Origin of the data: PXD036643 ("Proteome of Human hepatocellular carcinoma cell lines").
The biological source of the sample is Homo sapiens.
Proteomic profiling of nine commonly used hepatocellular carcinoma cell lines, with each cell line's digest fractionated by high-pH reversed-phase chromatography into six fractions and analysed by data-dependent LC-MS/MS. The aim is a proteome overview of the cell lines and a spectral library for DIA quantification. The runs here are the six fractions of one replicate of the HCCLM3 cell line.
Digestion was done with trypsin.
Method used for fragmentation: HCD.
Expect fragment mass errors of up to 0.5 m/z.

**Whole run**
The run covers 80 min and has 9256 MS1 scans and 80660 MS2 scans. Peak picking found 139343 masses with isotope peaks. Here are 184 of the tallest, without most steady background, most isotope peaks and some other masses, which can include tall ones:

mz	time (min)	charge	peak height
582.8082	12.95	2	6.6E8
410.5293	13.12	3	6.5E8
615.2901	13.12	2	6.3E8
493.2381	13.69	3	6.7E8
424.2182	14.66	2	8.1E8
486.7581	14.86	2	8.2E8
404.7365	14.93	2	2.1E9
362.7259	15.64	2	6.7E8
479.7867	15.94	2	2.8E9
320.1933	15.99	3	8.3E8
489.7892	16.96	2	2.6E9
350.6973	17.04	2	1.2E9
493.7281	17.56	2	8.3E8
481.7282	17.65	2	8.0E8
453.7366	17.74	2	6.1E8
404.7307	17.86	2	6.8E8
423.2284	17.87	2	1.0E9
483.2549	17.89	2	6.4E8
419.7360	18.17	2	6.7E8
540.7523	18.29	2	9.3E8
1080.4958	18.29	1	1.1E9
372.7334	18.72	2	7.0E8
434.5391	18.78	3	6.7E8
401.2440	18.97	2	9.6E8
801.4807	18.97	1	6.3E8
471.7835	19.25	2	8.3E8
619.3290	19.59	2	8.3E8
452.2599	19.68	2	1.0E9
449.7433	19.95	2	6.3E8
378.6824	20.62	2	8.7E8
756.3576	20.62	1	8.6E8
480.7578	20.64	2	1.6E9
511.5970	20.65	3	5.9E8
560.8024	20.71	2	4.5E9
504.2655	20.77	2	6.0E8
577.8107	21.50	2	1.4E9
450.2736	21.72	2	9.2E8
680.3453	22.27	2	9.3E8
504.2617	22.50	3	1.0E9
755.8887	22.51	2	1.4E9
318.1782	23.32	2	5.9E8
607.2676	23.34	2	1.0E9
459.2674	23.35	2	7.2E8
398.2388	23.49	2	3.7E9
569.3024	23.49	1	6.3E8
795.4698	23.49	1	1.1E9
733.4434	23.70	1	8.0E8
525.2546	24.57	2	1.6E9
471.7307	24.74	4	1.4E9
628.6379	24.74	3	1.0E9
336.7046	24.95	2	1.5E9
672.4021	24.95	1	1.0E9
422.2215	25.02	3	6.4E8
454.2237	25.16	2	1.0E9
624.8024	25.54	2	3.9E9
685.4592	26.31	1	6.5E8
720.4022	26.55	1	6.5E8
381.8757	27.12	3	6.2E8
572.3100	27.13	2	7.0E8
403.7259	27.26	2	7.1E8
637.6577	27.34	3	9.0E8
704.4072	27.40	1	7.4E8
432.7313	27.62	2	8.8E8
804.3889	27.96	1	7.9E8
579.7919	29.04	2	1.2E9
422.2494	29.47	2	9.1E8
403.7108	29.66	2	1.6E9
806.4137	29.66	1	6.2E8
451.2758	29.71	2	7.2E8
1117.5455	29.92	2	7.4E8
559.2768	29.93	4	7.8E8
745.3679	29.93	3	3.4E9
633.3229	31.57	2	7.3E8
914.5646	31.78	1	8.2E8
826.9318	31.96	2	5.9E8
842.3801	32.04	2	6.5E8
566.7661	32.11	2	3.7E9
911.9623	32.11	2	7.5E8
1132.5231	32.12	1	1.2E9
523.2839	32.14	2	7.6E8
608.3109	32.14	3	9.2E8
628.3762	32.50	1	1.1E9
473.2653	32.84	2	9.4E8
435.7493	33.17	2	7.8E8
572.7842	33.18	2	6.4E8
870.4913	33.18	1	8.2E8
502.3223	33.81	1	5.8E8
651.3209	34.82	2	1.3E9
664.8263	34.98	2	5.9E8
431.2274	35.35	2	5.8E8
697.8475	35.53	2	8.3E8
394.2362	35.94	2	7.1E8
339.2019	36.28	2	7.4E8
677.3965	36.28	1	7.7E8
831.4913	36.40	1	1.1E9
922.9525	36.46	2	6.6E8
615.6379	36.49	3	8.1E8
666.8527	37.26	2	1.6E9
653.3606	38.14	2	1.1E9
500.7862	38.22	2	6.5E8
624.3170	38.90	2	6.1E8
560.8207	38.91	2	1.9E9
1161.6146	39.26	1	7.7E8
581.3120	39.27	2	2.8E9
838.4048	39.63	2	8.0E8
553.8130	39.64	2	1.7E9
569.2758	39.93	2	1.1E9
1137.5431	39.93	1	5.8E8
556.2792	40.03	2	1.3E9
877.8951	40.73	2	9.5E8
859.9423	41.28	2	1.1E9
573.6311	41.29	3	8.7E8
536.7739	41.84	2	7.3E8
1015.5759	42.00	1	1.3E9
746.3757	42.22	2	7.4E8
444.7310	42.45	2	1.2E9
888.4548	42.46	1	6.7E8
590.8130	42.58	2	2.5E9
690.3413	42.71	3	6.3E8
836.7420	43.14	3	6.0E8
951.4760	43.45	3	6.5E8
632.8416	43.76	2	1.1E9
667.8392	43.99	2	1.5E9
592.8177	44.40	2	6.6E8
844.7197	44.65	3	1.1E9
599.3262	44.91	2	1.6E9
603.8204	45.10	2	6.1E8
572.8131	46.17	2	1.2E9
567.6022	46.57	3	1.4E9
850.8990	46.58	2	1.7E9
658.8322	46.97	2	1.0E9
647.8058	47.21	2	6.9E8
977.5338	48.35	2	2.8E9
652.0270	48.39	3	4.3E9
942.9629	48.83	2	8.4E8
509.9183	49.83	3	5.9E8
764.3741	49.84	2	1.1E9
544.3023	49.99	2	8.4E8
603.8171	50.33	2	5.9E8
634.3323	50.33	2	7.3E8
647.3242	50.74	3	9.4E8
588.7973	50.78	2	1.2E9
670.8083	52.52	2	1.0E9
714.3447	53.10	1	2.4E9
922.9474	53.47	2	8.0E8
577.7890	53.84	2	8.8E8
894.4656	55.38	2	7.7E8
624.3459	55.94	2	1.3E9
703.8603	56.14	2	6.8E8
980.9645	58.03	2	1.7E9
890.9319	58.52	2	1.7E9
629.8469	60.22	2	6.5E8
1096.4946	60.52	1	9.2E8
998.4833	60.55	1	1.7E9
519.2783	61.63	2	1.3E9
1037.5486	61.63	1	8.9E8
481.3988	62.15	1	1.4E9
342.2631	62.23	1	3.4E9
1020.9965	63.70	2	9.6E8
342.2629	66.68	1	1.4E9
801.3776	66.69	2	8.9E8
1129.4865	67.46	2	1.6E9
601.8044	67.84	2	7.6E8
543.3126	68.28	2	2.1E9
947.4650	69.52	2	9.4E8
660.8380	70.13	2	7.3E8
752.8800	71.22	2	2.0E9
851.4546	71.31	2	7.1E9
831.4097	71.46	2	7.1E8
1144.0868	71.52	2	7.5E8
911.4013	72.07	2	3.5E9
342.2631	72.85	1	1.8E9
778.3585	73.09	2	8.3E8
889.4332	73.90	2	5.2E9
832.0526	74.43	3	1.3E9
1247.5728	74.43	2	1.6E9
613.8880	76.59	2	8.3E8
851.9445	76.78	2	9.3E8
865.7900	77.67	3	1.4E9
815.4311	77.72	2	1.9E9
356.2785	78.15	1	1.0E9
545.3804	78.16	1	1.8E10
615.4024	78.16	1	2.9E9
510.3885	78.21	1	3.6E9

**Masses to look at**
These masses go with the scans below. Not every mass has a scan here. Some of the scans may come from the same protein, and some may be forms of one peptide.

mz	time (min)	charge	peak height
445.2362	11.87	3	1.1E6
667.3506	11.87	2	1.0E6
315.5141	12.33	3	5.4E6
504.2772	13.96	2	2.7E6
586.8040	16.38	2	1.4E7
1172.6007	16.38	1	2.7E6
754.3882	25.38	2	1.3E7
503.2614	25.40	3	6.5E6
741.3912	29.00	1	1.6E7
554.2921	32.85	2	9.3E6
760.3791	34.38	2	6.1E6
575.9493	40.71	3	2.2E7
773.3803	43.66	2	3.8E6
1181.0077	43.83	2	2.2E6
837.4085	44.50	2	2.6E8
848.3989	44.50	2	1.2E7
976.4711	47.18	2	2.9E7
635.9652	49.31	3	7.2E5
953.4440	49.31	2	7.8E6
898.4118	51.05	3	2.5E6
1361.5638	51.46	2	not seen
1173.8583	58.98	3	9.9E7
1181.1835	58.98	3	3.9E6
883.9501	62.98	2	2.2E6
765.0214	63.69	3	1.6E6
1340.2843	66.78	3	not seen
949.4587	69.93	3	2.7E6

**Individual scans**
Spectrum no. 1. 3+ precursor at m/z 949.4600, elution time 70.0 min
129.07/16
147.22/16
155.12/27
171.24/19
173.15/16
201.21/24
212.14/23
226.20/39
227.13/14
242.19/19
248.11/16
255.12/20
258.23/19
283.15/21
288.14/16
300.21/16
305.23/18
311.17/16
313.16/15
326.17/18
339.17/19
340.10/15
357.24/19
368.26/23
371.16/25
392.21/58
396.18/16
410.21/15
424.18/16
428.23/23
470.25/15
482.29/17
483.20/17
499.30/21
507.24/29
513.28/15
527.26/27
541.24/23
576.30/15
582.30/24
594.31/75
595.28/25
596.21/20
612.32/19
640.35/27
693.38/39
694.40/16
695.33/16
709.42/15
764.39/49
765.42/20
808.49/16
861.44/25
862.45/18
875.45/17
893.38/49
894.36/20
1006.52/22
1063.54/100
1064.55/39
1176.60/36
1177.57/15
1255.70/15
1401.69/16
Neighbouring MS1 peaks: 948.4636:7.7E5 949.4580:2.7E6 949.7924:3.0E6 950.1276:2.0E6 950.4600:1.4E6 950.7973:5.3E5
Identified fragments: 129.07 = a2 or y1-H2O; 147.22 = y1; 248.11 = y2; 258.23 = a3; 288.14 = y3-NH3; 305.23 = y3; 339.17 = b4-H2O; 357.24 = b4; 392.21 = y4; 396.18 = b5-H2O; 499.30 = a6; 507.24 = y5; 527.26 = b6; 576.30 = y6-H2O; 594.31 = y6; 595.28 = y6 M+1; 640.35 = b7; 693.38 = y7; 694.40 = y7 M+1; 709.42 = b8-H2O; 764.39 = y8; 808.49 = b9-H2O; 875.45 = y9-H2O; 893.38 = y9; 894.36 = y9 M+1; 1006.52 = y10; 1063.54 = y11; 1064.55 = y11 M+1; 1176.60 = y12; 1177.57 = y12 M+1; 1401.69 = y15
Ranking:
1. VGEAGLLSVDC[+57.0215]SEAGPGALGLEAVSDSGTK - 0.99

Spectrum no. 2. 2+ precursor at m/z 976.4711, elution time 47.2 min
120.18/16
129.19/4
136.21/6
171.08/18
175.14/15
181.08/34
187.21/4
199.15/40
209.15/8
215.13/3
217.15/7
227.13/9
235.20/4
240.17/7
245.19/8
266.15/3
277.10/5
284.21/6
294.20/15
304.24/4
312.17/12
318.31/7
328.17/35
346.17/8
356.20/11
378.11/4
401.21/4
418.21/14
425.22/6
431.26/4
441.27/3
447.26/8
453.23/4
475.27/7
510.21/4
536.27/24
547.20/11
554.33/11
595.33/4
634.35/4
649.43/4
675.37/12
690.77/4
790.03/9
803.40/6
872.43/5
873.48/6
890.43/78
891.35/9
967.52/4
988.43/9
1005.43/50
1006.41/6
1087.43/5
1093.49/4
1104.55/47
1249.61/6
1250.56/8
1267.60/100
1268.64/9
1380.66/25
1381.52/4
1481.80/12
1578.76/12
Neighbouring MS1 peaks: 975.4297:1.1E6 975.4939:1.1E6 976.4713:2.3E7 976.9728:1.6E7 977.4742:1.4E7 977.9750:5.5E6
Identified fragments: 120.18 = immonium F; 136.21 = immonium Y; 175.14 = y1; 199.15 = a2; 209.15 = b2-H2O; 227.13 = b2; 304.24 = y2; 346.17 = a3; 356.20 = b3-H2O; 401.21 = y3-NH3; 418.21 = y3; 453.23 = b4-H2O; 547.20 = y4; 554.33 = b5-H2O; 634.35 = y10^2+; 675.37 = y5; 690.77 = y11^2+; 790.03 = y13^2+; 803.40 = y6; 872.43 = y7-H2O; 873.48 = y7-NH3; 890.43 = y7; 891.35 = y7 M+1; 967.52 = p-H2O^2+; 988.43 = y8-NH3; 1005.43 = y8; 1006.41 = y8 M+1; 1087.43 = y9-NH3; 1104.55 = y9; 1250.56 = y10-NH3; 1267.60 = y10; 1268.64 = y10 M+1; 1380.66 = y11; 1381.52 = y11 M+1; 1481.80 = y12; 1578.76 = y13
Ranking:
1. EPFPTIYVDSQKENER - 0.99

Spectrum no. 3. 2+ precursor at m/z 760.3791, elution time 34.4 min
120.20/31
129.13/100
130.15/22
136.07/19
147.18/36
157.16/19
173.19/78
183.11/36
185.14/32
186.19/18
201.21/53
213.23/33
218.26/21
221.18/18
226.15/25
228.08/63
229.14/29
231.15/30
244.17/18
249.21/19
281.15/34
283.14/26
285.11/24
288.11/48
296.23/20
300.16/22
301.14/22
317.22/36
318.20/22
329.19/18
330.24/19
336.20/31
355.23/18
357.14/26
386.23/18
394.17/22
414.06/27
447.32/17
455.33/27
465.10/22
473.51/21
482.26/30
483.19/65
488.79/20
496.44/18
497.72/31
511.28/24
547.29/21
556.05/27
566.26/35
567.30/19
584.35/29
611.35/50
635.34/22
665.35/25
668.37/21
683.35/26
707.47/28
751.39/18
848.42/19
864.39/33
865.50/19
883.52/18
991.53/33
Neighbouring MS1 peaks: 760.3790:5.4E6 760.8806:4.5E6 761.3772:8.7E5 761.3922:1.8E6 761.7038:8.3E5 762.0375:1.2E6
Identified fragments: 120.20 = immonium F; 129.13 = b2; 136.07 = immonium Y; 228.08 = b3; 281.15 = y2; 329.19 = a4; 357.14 = b4; 511.28 = y4-H2O or b6-NH3; 751.39 = p-H2O^2+; 864.39 = y7; 865.50 = y7 M+1; 991.53 = b10
Ranking:
1. AGVENGKPTHFTVY - 0.35
2. none of these - 0.65

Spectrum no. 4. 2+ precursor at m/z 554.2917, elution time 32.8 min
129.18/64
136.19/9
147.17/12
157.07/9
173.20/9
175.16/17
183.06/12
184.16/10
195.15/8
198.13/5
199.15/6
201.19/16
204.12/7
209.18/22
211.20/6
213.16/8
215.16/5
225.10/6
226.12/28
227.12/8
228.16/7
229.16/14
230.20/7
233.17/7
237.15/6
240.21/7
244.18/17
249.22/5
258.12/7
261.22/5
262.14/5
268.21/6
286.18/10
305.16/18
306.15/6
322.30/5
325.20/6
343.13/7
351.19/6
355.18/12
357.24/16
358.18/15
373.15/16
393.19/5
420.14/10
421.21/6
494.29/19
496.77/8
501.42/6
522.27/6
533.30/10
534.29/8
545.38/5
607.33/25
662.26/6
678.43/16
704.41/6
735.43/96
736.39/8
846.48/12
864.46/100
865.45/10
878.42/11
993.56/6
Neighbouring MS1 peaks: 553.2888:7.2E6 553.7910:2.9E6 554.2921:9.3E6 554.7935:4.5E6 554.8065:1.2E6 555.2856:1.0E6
Identified fragments: 157.07 = y1-H2O; 175.16 = y1; 226.12 = b2-H2O; 244.18 = b2; 305.16 = y2-NH3; 322.30 = y2; 355.18 = b3-H2O; 373.15 = b3; 393.19 = y3; 494.29 = y4; 496.77 = y9^2+; 545.38 = p-H2O^2+; 607.33 = y5; 678.43 = y6; 735.43 = y7; 736.39 = y7 M+1; 846.48 = y8-H2O; 864.46 = y8; 865.45 = y8 M+1
Ranking:
1. DKEGALTAFR - 0.99

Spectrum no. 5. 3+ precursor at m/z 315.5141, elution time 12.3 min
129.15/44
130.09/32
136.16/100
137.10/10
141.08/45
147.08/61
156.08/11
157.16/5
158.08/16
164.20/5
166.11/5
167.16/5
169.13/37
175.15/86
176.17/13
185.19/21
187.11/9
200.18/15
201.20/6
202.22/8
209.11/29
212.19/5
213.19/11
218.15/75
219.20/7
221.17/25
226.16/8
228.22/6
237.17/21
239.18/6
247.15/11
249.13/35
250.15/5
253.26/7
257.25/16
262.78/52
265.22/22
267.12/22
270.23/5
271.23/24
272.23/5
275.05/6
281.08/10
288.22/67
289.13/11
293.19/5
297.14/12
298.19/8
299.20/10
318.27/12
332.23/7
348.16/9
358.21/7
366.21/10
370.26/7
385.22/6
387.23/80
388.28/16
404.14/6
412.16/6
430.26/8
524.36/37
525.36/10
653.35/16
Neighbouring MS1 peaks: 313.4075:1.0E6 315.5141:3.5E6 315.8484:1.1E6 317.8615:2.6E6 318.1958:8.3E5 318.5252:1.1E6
Identified fragments: 136.16 = immonium Y; 147.08 = b2^2+; 158.08 = y1-NH3; 175.15 = y1; 262.78 = y4^2+; 270.23 = y2-H2O; 288.22 = y2; 370.26 = y3-NH3; 387.23 = y3; 388.28 = y3 M+1; 524.36 = y4; 525.36 = y4 M+1; 653.35 = y5
Ranking:
1. KYEHVIR - 0.99

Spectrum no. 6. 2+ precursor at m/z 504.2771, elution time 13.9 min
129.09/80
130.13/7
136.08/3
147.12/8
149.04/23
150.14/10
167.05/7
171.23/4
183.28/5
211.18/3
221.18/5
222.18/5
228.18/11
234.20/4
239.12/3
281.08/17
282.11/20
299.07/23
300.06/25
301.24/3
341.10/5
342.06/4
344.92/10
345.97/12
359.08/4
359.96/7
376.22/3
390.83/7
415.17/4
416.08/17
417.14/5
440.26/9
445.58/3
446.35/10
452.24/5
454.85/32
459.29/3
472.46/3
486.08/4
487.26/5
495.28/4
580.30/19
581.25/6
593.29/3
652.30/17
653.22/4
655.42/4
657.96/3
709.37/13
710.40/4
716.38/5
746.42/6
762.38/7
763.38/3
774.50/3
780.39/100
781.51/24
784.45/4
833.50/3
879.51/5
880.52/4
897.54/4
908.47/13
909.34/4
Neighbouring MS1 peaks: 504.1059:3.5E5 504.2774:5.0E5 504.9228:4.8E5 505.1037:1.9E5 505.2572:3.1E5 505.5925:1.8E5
Identified fragments: 129.09 = y1-H2O; 147.12 = y1; 211.18 = b2-NH3; 228.18 = b2; 234.20 = y2; 281.08 = b3-H2O; 282.11 = b3-NH3; 299.07 = b3; 454.85 = y9^2+; 495.28 = p-H2O^2+; 709.37 = y7; 710.40 = y7 M+1; 746.42 = a8; 762.38 = y8-H2O; 774.50 = b8; 780.39 = y8; 781.51 = y8 M+1; 833.50 = a9; 908.47 = y9; 909.34 = y9 M+1
Ranking:
1. VKAEGPGLSK, carrying a sodium ion in place of a proton (+21.982 Da) at an undetermined site - 0.90

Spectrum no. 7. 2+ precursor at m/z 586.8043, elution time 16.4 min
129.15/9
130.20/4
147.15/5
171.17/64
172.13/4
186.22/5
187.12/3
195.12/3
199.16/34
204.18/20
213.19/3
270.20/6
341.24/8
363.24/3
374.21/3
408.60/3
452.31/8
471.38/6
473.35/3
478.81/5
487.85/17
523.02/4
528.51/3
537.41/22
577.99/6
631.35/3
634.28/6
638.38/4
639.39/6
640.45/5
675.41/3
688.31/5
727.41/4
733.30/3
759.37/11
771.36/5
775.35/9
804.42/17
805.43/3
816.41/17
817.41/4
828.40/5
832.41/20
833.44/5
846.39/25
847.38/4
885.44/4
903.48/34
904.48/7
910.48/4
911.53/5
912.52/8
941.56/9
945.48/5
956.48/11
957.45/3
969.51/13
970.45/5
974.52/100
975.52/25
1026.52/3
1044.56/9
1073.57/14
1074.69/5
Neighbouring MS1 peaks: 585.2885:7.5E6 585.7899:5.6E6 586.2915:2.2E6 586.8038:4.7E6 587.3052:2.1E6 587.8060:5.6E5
Identified fragments: 129.15 = y1-H2O; 147.15 = y1; 171.17 = a2; 186.22 = y2-H2O; 199.16 = b2; 204.18 = y2; 270.20 = b3; 341.24 = y3; 452.31 = y9^2+; 487.85 = y10^2+; 537.41 = y11^2+; 577.99 = p-H2O^2+; 759.37 = y7; 804.42 = a9; 816.41 = y8; 817.41 = y8 M+1; 832.41 = b9; 833.44 = b9 M+1; 885.44 = y9-H2O; 903.48 = y9; 904.48 = y9 M+1; 941.56 = a10; 956.48 = y10-H2O; 969.51 = b10; 970.45 = b10 M+1; 974.52 = y10; 975.52 = y10 M+1; 1026.52 = b11; 1073.57 = y11; 1074.69 = y11 M+1
Ranking:
1. VVASGPGLEHGK with a sodium ion in place of a proton (+21.982 Da) (unlocalised) - 0.90

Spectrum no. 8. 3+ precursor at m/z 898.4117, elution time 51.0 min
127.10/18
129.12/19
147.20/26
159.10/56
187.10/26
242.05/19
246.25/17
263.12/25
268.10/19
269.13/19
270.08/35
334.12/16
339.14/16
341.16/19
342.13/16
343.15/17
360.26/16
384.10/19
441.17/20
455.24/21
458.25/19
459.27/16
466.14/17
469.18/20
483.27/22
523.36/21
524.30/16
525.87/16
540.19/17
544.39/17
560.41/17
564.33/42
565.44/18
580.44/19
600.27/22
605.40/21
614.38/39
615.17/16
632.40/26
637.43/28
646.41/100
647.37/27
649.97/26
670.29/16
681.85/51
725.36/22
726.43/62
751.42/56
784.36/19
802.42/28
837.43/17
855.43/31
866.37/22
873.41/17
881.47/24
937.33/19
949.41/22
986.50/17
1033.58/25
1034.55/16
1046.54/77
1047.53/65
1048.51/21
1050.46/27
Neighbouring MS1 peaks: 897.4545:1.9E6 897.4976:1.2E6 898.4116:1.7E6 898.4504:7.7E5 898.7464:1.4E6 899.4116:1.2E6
Identified fragments: 270.08 = y4^2+; 343.15 = b6^2+; 455.24 = a4 or y14^3+; 483.27 = b4; 670.29 = y20^3+; 855.43 = b8-H2O; 873.41 = b8; 986.50 = b9-H2O
Ranking:
1. PTQRDSSTMSHTVAGGGSGDHSHQVR at M+1 - 0.35
2. none of these - 0.65

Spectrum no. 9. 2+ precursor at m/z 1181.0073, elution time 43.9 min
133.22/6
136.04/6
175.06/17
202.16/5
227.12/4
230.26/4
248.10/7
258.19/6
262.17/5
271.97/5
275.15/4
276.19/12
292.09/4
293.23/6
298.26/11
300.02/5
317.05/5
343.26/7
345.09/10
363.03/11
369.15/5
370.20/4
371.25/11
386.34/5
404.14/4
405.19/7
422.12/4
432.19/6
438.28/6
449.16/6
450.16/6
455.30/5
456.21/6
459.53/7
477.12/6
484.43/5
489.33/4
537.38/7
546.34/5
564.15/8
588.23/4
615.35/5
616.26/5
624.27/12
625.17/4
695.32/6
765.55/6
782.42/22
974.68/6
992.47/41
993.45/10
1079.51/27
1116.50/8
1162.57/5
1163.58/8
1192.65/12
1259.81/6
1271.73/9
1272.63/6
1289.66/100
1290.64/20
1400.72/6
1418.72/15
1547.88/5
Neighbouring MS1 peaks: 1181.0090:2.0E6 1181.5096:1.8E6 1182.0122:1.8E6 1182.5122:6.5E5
Identified fragments: 136.04 = immonium Y; 175.06 = y1; 248.10 = b2; 262.17 = y2; 345.09 = b3-H2O; 363.03 = b3; 432.19 = y4-H2O; 449.16 = a4; 477.12 = b4; 537.38 = y5; 564.15 = b5; 624.27 = y6; 625.17 = y6 M+1; 695.32 = y7; 782.42 = y8; 992.47 = y10; 993.45 = y10 M+1; 1079.51 = y11; 1192.65 = y12; 1271.73 = y13-H2O; 1289.66 = y13; 1290.64 = y13 M+1; 1400.72 = y14-H2O; 1418.72 = y14; 1547.88 = y15
Ranking:
1. C[+57.0215]SDNSSYEEPLSPISASSSTSR - 0.99

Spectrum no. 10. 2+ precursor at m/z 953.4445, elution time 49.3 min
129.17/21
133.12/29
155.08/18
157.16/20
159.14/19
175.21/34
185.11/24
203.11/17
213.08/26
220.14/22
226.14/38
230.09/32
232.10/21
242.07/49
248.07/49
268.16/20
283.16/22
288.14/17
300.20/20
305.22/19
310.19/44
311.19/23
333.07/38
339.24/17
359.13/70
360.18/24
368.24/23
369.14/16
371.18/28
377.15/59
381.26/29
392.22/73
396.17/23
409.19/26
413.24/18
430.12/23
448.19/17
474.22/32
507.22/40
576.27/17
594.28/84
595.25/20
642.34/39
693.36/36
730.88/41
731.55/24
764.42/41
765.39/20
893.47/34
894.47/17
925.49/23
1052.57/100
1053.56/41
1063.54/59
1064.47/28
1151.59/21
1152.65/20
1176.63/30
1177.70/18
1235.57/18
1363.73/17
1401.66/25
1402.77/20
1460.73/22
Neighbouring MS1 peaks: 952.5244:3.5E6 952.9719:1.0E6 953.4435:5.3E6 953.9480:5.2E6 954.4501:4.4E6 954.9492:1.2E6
Against scan 1, this peptide measures about 940.48 Da lighter. The peaks in common include scan 1's y5, y6, y7, y8, y9, y11, y12 and y15.
Identified fragments: 129.17 = y1-H2O; 133.12 = a1; 220.14 = a2; 230.09 = b2-H2O; 248.07 = b2; 288.14 = y3-NH3; 305.22 = y3; 359.13 = b3-H2O; 360.18 = b3-H2O M+1; 377.15 = b3; 392.22 = y4; 430.12 = b4-H2O; 448.19 = b4; 507.22 = y5; 576.27 = y6-H2O; 594.28 = y6; 595.25 = y6 M+1; 693.36 = y7; 764.42 = y8; 765.39 = y8 M+1; 893.47 = y9; 894.47 = y9 M+1; 1063.54 = y11; 1064.47 = y11 M+1; 1176.63 = y12; 1177.70 = y12 M+1; 1401.66 = y15; 1402.77 = y15 M+1
Ranking:
1. C[+57.0215]SEAGPGALGLEAVSDSGTK - 0.99

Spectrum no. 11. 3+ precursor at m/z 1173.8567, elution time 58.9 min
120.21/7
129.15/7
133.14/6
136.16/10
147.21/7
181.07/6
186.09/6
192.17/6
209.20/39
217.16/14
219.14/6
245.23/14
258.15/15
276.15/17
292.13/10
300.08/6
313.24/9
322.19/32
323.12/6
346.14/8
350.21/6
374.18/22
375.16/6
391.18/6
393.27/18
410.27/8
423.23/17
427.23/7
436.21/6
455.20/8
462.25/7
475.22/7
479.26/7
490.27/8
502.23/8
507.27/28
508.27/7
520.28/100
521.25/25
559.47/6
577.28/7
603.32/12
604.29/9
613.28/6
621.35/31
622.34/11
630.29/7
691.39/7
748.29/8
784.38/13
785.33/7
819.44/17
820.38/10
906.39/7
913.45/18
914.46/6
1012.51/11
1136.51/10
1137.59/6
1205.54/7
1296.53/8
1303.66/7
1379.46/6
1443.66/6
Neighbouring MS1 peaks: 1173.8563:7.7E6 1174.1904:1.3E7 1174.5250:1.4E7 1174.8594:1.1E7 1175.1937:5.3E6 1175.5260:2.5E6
Identified fragments: 120.21 = immonium F; 129.15 = y1-H2O; 136.16 = immonium Y; 147.21 = y1; 181.07 = a2; 209.20 = b2; 258.15 = y2-H2O; 276.15 = y2; 322.19 = b3; 346.14 = b7^2+; 393.27 = b4; 410.27 = b9^2+; 423.23 = y3; 479.26 = a5; 490.27 = b5-NH3; 502.23 = y4-H2O; 507.27 = b5; 508.27 = b5 M+1; 520.28 = y4; 521.25 = y4 M+1; 603.32 = y5-H2O; 621.35 = y5; 622.34 = y5 M+1; 691.39 = b7; 748.29 = b8; 784.38 = y6; 785.33 = y6 M+1; 819.44 = b9; 820.38 = b9 M+1; 906.39 = b10; 913.45 = y7; 914.46 = y7 M+1; 1012.51 = y8; 1136.51 = b12; 1137.59 = b12 M+1; 1296.53 = b13; 1303.66 = y10
Ranking:
1. AHIANPSGASTEC[+57.0215]FVTDNADGTYQVEYTPFEK - 0.99

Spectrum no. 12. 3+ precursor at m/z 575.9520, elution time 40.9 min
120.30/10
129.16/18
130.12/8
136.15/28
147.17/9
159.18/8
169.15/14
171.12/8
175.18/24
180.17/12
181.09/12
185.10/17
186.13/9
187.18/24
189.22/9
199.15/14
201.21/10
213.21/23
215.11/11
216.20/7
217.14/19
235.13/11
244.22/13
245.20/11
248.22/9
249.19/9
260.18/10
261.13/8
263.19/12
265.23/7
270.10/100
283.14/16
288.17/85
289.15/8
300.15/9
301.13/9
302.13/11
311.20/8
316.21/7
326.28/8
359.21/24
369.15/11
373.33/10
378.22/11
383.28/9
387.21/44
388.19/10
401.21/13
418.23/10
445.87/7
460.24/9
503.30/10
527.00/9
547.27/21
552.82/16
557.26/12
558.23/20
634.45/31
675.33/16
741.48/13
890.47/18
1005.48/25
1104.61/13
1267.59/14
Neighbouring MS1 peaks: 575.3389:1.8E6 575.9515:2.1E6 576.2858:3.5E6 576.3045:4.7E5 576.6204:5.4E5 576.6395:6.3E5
Relative to scan 2, this peptide measures about 226.09 Da lighter. The peaks in common include scan 2's y3, y4, y5, y7, y8, y9, y10 and y10^2+.
Identified fragments: 136.15 = immonium Y; 175.18 = y1; 217.14 = a2; 265.23 = y4-H2O^2+; 369.15 = y9^3+; 401.21 = y3-NH3; 418.23 = y3; 445.87 = y7^2+; 503.30 = y8^2+; 547.27 = y4; 552.82 = y9^2+; 634.45 = y10^2+; 675.33 = y5; 741.48 = y12^2+; 890.47 = y7; 1005.48 = y8; 1104.61 = y9; 1267.59 = y10
Ranking:
1. FPTIYVDSQKENER - 0.99

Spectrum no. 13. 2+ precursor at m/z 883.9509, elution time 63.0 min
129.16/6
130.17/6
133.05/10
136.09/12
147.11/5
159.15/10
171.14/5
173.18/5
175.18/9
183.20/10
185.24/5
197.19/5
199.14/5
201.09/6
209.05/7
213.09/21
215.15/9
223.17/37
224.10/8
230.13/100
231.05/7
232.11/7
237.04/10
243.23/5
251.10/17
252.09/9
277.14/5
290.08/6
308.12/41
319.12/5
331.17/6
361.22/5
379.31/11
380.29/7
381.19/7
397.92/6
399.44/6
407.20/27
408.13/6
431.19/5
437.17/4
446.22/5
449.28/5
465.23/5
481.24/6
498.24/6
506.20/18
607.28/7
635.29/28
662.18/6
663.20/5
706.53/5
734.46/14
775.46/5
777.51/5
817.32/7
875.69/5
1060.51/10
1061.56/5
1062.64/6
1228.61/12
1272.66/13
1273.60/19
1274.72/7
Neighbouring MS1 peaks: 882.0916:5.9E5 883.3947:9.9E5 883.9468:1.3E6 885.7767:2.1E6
Identified fragments: 133.05 = y1; 136.09 = immonium Y; 171.14 = b2; 213.09 = y2-NH3; 230.13 = y2; 290.08 = b3-H2O; 308.12 = b3; 379.31 = a4; 407.20 = b4; 408.13 = b4 M+1; 506.20 = b5; 607.28 = a6; 635.29 = b6; 706.53 = a7; 734.46 = b7; 1228.61 = b11
Ranking:
1. GLHVVEVTYDDVPIPN - 0.99

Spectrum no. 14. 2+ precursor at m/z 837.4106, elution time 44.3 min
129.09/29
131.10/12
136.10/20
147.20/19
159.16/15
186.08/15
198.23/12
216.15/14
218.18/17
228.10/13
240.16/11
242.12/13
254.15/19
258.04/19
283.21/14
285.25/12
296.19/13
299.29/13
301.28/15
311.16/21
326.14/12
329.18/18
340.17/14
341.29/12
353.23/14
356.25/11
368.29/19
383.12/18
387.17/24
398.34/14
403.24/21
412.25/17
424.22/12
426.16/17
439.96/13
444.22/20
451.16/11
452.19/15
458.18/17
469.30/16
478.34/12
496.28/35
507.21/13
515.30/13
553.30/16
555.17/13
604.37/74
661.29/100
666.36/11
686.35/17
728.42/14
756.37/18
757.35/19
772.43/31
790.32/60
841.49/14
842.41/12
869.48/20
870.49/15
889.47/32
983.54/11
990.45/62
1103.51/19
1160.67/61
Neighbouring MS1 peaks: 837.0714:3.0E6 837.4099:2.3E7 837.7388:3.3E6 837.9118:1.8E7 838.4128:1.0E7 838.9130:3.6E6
Identified fragments: 129.09 = b2; 147.20 = y1; 186.08 = b3; 218.18 = y2; 326.14 = b5-H2O; 329.18 = y3-H2O; 383.12 = b6-H2O; 507.21 = y4; 553.30 = b8-H2O; 604.37 = y5; 661.29 = y6; 666.36 = b9-H2O; 790.32 = y7; 889.47 = y8; 990.45 = y9; 1103.51 = y10; 1160.67 = y11
Ranking:
1. GAGTGGLGLTVEGPC[+57.0215]EAK - 0.99

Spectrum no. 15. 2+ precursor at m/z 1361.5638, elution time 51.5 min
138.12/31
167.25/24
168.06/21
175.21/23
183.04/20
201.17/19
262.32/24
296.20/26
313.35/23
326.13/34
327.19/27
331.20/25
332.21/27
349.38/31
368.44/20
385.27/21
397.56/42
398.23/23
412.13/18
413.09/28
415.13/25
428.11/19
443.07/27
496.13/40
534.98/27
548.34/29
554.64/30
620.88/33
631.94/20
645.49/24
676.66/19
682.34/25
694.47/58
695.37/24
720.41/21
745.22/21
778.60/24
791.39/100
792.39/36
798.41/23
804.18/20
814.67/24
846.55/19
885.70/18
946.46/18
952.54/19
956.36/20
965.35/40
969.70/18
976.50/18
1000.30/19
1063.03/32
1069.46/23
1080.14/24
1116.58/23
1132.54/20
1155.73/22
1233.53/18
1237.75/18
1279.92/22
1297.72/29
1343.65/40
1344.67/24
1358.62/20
Identified fragments: 262.32 = y2; 331.20 = y3-H2O; 332.21 = y3-NH3; 349.38 = y3; 385.27 = a3; 413.09 = b3; 496.13 = y4; 694.47 = y6; 791.39 = y7; 792.39 = y7 M+1; 1063.03 = b18^2+
Ranking:
1. C[+57.0215]DHPAGGIHYEMC[+57.0215]IEC[+57.0215]PPTFSDK at M+1 - 0.99

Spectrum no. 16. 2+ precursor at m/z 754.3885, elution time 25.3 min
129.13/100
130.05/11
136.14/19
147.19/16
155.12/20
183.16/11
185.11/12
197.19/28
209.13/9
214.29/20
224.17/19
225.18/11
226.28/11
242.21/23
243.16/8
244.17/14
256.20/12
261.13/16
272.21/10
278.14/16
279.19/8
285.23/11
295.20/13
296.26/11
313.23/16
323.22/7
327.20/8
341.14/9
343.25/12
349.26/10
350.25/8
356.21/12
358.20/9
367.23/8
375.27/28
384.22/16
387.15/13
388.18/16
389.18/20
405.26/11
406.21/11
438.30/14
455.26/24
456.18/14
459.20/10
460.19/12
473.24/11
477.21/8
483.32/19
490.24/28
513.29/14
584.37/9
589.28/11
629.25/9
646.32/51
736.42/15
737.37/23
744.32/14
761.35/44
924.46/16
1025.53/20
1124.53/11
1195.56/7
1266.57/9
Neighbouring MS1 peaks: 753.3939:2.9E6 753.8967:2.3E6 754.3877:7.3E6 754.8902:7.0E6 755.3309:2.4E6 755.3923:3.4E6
Identified fragments: 129.13 = y1-H2O; 147.19 = y1; 209.13 = b2-NH3; 226.28 = b2; 295.20 = a3; 323.22 = b3; 358.20 = y3-NH3; 375.27 = y3; 473.24 = y4-NH3; 490.24 = y4; 589.28 = y5; 629.25 = b5-NH3; 646.32 = b5
Ranking:
1. KPPWHLC[+57.0215]VDVEK - 0.99

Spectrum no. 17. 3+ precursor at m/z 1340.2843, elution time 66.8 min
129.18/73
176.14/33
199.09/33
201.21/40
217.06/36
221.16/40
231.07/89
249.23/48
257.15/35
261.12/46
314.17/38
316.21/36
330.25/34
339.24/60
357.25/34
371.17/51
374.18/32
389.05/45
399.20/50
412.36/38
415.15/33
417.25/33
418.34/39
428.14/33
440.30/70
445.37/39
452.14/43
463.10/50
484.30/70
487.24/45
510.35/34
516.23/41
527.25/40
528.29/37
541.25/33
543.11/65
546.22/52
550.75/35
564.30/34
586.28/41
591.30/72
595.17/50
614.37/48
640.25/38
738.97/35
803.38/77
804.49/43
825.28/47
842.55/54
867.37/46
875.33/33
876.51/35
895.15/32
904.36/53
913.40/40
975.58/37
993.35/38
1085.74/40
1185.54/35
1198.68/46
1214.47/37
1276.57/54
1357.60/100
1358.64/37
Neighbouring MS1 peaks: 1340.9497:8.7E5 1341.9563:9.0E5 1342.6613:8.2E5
Identified fragments: 221.16 = a2; 231.07 = b2-H2O; 261.12 = y2; 371.17 = y3-H2O; 463.10 = b4; 546.22 = b5-H2O; 564.30 = b5; 591.30 = y5; 803.38 = y7; 804.49 = y7 M+1; 904.36 = y8; 993.35 = y18^2+; 1214.47 = b12
Ranking:
1. FTVDTISAGQGDVMVFVEDPEGNKEEAQVTPDSDKNK with a sodium ion in place of a proton (+21.982 Da) (unlocalised) - 0.40
2. none of these - 0.60

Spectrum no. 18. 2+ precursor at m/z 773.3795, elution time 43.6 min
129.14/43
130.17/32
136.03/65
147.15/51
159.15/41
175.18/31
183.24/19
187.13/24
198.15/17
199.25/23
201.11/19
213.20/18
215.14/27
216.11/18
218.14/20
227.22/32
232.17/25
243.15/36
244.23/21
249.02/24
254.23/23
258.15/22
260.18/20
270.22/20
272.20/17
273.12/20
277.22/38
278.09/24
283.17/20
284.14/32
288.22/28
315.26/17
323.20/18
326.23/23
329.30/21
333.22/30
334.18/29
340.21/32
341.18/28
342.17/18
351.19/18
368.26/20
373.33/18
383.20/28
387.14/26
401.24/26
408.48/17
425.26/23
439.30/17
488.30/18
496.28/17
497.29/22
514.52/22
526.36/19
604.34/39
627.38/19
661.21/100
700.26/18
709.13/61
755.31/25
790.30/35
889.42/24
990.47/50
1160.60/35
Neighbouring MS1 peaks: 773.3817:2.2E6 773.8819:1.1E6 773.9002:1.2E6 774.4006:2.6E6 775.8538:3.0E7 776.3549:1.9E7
Relative to scan 14, the neutral mass is about 128.06 Da lighter. Shared peaks include that scan's y1, y2, y5, y6, y7, y8, y9 and y11.
Identified fragments: 129.14 = y1-H2O; 147.15 = y1; 159.15 = b2; 198.15 = b3-H2O; 201.11 = y2-NH3; 216.11 = b3; 218.14 = y2; 273.12 = b4; 368.26 = b5-H2O; 425.26 = b6-H2O; 604.34 = y5; 661.21 = y6; 790.30 = y7; 889.42 = y8; 990.47 = y9; 1160.60 = y11
Ranking:
1. GTGGLGLTVEGPC[+57.0215]EAK - 0.99

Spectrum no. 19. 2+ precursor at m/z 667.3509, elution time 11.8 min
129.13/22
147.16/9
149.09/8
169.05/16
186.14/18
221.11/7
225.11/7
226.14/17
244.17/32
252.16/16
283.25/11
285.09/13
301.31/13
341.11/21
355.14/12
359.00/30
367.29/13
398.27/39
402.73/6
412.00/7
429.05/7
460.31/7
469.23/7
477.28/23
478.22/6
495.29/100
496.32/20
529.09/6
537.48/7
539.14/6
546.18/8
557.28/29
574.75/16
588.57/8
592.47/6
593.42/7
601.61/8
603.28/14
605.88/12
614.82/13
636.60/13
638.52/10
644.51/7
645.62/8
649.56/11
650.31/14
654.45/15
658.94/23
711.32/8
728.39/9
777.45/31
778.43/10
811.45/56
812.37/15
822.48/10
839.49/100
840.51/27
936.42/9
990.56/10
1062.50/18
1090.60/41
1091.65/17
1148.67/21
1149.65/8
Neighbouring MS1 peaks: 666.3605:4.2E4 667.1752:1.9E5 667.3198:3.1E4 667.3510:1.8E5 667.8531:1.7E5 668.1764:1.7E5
Identified fragments: 129.13 = y1-H2O; 147.16 = y1; 169.05 = b2-NH3; 186.14 = b2; 225.11 = b3-H2O; 226.14 = b3-NH3; 244.17 = y2; 283.25 = y3-H2O; 301.31 = y3; 398.27 = y4; 477.28 = y5-H2O; 495.29 = y5; 496.32 = y5 M+1; 557.28 = b6; 654.45 = b7; 711.32 = b8; 777.45 = y8; 778.43 = y8 M+1; 811.45 = a9; 822.48 = b9-NH3; 839.49 = b9; 840.51 = b9 M+1; 936.42 = b10; 990.56 = y10; 1090.60 = b12; 1091.65 = y11; 1148.67 = y12; 1149.65 = y12 M+1
Ranking:
1. GQGTGRPGQPPGPK - 0.99

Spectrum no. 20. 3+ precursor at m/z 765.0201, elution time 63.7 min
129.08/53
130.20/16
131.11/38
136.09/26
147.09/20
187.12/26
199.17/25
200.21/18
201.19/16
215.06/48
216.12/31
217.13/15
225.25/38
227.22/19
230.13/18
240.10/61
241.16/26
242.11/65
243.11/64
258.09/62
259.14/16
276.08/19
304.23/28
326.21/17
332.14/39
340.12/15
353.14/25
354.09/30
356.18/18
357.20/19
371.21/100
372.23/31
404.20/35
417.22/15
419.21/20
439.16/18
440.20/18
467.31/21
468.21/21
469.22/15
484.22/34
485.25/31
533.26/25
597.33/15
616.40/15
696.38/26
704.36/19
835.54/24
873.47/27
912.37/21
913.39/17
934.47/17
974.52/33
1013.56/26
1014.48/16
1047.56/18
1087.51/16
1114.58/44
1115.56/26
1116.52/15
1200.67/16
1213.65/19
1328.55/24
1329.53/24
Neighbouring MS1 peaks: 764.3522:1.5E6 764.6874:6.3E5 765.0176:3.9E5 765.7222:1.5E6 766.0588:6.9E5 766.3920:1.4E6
Identified fragments: none made
Ranking: no reliable match

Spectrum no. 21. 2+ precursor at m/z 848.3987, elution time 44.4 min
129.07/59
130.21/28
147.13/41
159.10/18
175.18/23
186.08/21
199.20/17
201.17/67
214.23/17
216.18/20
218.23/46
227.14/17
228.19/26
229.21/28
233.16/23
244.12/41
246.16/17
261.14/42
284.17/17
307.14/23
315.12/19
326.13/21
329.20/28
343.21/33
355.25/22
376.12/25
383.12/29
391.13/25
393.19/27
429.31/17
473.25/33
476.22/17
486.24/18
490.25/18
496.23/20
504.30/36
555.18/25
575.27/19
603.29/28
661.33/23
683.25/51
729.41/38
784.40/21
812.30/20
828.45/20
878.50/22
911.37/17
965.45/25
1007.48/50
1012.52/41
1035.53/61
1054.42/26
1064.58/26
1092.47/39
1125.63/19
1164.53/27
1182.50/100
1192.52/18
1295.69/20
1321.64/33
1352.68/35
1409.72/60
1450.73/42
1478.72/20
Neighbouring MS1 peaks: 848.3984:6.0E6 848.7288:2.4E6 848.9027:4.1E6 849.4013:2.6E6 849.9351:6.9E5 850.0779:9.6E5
Relative to scan 14, this peptide measures about 21.98 Da heavier. Shared peaks include scan 14's b2, b3, y1, y2 and y6. Shifted by that mass: scan 14's y7 to 812.30, y8 to 911.37, y9 to 1012.52, y10 to 1125.63, y11 to 1182.50.
Identified fragments: 129.07 = b2; 147.13 = y1; 186.08 = b3; 201.17 = y2-NH3; 218.23 = y2; 326.13 = b5-H2O; 329.20 = y3-H2O; 383.12 = b6-H2O; 486.24 = a7; 490.25 = y4-NH3; 496.23 = b7-H2O; 661.33 = y6; 784.40 = y16^2+; 812.30 = y7; 911.37 = y8; 1012.52 = y9; 1035.53 = b12; 1064.58 = a13; 1092.47 = b13; 1125.63 = y10; 1164.53 = y11-H2O; 1182.50 = y11; 1295.69 = y12; 1352.68 = y13; 1409.72 = y14; 1478.72 = b16
Ranking:
1. GAGTGGLGLTVEGPC[+57.0215]EAK + a sodium ion in place of a proton (+21.982 Da) (site open) - 0.90

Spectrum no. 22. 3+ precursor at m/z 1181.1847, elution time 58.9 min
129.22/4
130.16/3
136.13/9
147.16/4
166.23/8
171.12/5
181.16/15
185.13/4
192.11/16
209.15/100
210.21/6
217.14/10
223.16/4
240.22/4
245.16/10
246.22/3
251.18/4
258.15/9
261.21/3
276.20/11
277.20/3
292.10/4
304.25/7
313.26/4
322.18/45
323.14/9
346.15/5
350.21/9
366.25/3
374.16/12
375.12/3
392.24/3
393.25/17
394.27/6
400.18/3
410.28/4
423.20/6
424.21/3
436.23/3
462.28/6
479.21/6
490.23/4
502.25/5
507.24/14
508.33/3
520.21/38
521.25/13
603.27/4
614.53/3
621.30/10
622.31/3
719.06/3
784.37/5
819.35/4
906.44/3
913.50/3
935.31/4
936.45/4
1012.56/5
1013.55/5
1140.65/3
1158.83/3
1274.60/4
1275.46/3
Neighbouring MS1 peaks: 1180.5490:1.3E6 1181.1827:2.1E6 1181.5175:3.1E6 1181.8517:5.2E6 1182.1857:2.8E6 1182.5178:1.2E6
Compared with scan 11, the neutral mass is about 21.98 Da heavier. Recurring here: that scan's y1, y2, y3, y4, y5, y6, y7 and y8.
Identified fragments: 136.13 = immonium Y; 147.16 = y1; 181.16 = a2; 192.11 = b2-NH3; 209.15 = b2; 245.16 = b5-H2O^2+; 258.15 = y2-H2O; 276.20 = y2; 304.25 = b3-H2O; 322.18 = b3; 346.15 = b7^2+; 393.25 = b4; 394.27 = b4 M+1; 410.28 = b9^2+; 423.20 = y3; 490.23 = b5-NH3; 502.25 = y4-H2O; 507.24 = b5; 508.33 = b5 M+1; 520.21 = y4; 521.25 = y4 M+1; 603.27 = y5-H2O; 621.30 = y5; 622.31 = y5 M+1; 784.37 = y6; 819.35 = b9; 906.44 = b10; 913.50 = y7; 1012.56 = y8
Ranking:
1. AHIANPSGASTEC[+57.0215]FVTDNADGTYQVEYTPFEK, carrying a sodium ion in place of a proton (+21.982 Da) at an undetermined site - 0.90

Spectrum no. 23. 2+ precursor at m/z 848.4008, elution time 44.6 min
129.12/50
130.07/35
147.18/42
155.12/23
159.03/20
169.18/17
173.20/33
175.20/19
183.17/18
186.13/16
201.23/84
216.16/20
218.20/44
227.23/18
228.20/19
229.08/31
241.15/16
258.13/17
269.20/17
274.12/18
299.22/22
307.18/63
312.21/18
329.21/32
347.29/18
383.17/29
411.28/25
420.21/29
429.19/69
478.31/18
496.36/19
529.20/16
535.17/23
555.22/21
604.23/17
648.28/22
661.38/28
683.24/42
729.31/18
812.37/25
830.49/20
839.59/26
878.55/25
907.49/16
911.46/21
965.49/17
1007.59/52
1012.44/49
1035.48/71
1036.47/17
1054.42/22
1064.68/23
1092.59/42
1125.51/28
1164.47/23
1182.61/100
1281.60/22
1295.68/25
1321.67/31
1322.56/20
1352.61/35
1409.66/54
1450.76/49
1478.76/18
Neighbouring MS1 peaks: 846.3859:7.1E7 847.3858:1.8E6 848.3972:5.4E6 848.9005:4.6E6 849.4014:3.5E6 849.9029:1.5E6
Same precursor as scan 21 and at about the same time. The peaks in common include that scan's y7, y8, y9, y10, y11, y12, y13 and y14.
Identified fragments: 129.12 = b2; 147.18 = y1; 186.13 = b3; 218.20 = y2; 269.20 = b4-H2O; 329.21 = y3-H2O; 347.29 = y3; 383.17 = b6-H2O; 496.36 = b7-H2O; 604.23 = y5; 648.28 = y12^2+; 661.38 = y6; 812.37 = y7; 839.59 = p-H2O^2+; 911.46 = y8; 1012.44 = y9; 1035.48 = b12; 1036.47 = b12 M+1; 1092.59 = b13; 1125.51 = y10; 1182.61 = y11; 1295.68 = y12; 1352.61 = y13; 1409.66 = y14; 1478.76 = b16
Ranking:
1. GAGTGGLGLTVEGPC[+57.0215]EAK with a sodium ion in place of a proton (+21.982 Da); the site is not settled - 0.90

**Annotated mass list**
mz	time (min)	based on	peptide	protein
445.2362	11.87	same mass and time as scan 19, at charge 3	GQGTGRPGQPPGPK	SRCAP
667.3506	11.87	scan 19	GQGTGRPGQPPGPK	SRCAP
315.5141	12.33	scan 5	KYEHVIR	SRCAP
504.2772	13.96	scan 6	VKAEGPGLSK with a sodium ion in place of a proton (+21.982 Da); the site is not settled	FLNB
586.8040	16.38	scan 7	VVASGPGLEHGK, carrying a sodium ion in place of a proton (+21.982 Da) at an undetermined site	FLNB
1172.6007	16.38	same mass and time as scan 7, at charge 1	VVASGPGLEHGK and a sodium ion in place of a proton (+21.982 Da), position not fixed by the fragments	FLNB
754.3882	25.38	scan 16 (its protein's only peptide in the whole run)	KPPWHLC[+57.0215]VDVEK	HELB (rests on one peptide)
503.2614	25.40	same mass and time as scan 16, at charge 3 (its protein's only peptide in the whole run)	KPPWHLC[+57.0215]VDVEK	HELB (rests on one peptide)
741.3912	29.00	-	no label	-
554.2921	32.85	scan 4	DKEGALTAFR	PSMD6
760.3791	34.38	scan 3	AGVENGKPTHFTVY (only a guess)	FLNB, if the peptide is right
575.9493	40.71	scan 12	FPTIYVDSQKENER	NARS1
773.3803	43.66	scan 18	GTGGLGLTVEGPC[+57.0215]EAK	FLNB (or a close relative)
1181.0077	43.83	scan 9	C[+57.0215]SDNSSYEEPLSPISASSSTSR	PHC2
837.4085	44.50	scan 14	GAGTGGLGLTVEGPC[+57.0215]EAK	FLNB (or a close relative)
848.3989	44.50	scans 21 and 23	GAGTGGLGLTVEGPC[+57.0215]EAK and a sodium ion in place of a proton (+21.982 Da), position not fixed by the fragments	FLNB (or a close relative)
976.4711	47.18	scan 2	EPFPTIYVDSQKENER	NARS1
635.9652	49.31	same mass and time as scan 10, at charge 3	C[+57.0215]SEAGPGALGLEAVSDSGTK	FLNB
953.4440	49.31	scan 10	C[+57.0215]SEAGPGALGLEAVSDSGTK	FLNB
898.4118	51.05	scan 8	PTQRDSSTMSHTVAGGGSGDHSHQVR at M+1 (only a guess)	PRKCI, if the peptide is right
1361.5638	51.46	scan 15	C[+57.0215]DHPAGGIHYEMC[+57.0215]IEC[+57.0215]PPTFSDK at M+1	PTPN12
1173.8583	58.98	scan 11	AHIANPSGASTEC[+57.0215]FVTDNADGTYQVEYTPFEK	FLNB
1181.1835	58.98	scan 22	AHIANPSGASTEC[+57.0215]FVTDNADGTYQVEYTPFEK plus a sodium ion in place of a proton (+21.982 Da), site not determined	FLNB
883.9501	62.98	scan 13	GLHVVEVTYDDVPIPN	FLNB
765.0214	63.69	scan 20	no label	-
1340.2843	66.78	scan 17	FTVDTISAGQGDVMVFVEDPEGNKEEAQVTPDSDKNK with a sodium ion in place of a proton (+21.982 Da) (unlocalised) (only a guess)	FLNB, if the peptide is right
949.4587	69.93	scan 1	VGEAGLLSVDC[+57.0215]SEAGPGALGLEAVSDSGTK	FLNB

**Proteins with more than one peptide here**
- Scans 1, 6, 7, 10, 11, 13, 14, 18, 21, 22 and 23: 8 peptides of Filamin-B (FLNB, O75369). These scans cover residues 848-857, 1067-1084, 1136-1177 and 1268-1315 of its 2602 residues. 2 of the peptides could also come from a close relative. Scans 3 and 17 may belong here too.
- Scans 2 and 12: 2 peptides of Asparagine--tRNA ligase, cytoplasmic (NARS1, O43776). These scans cover residues 39-54 of its 548 residues.
- Scans 5 and 19: 2 peptides of Helicase SRCAP (SRCAP, Q6ZRS2). These scans cover residues 852-858 and 2732-2745 of its 3230 residues.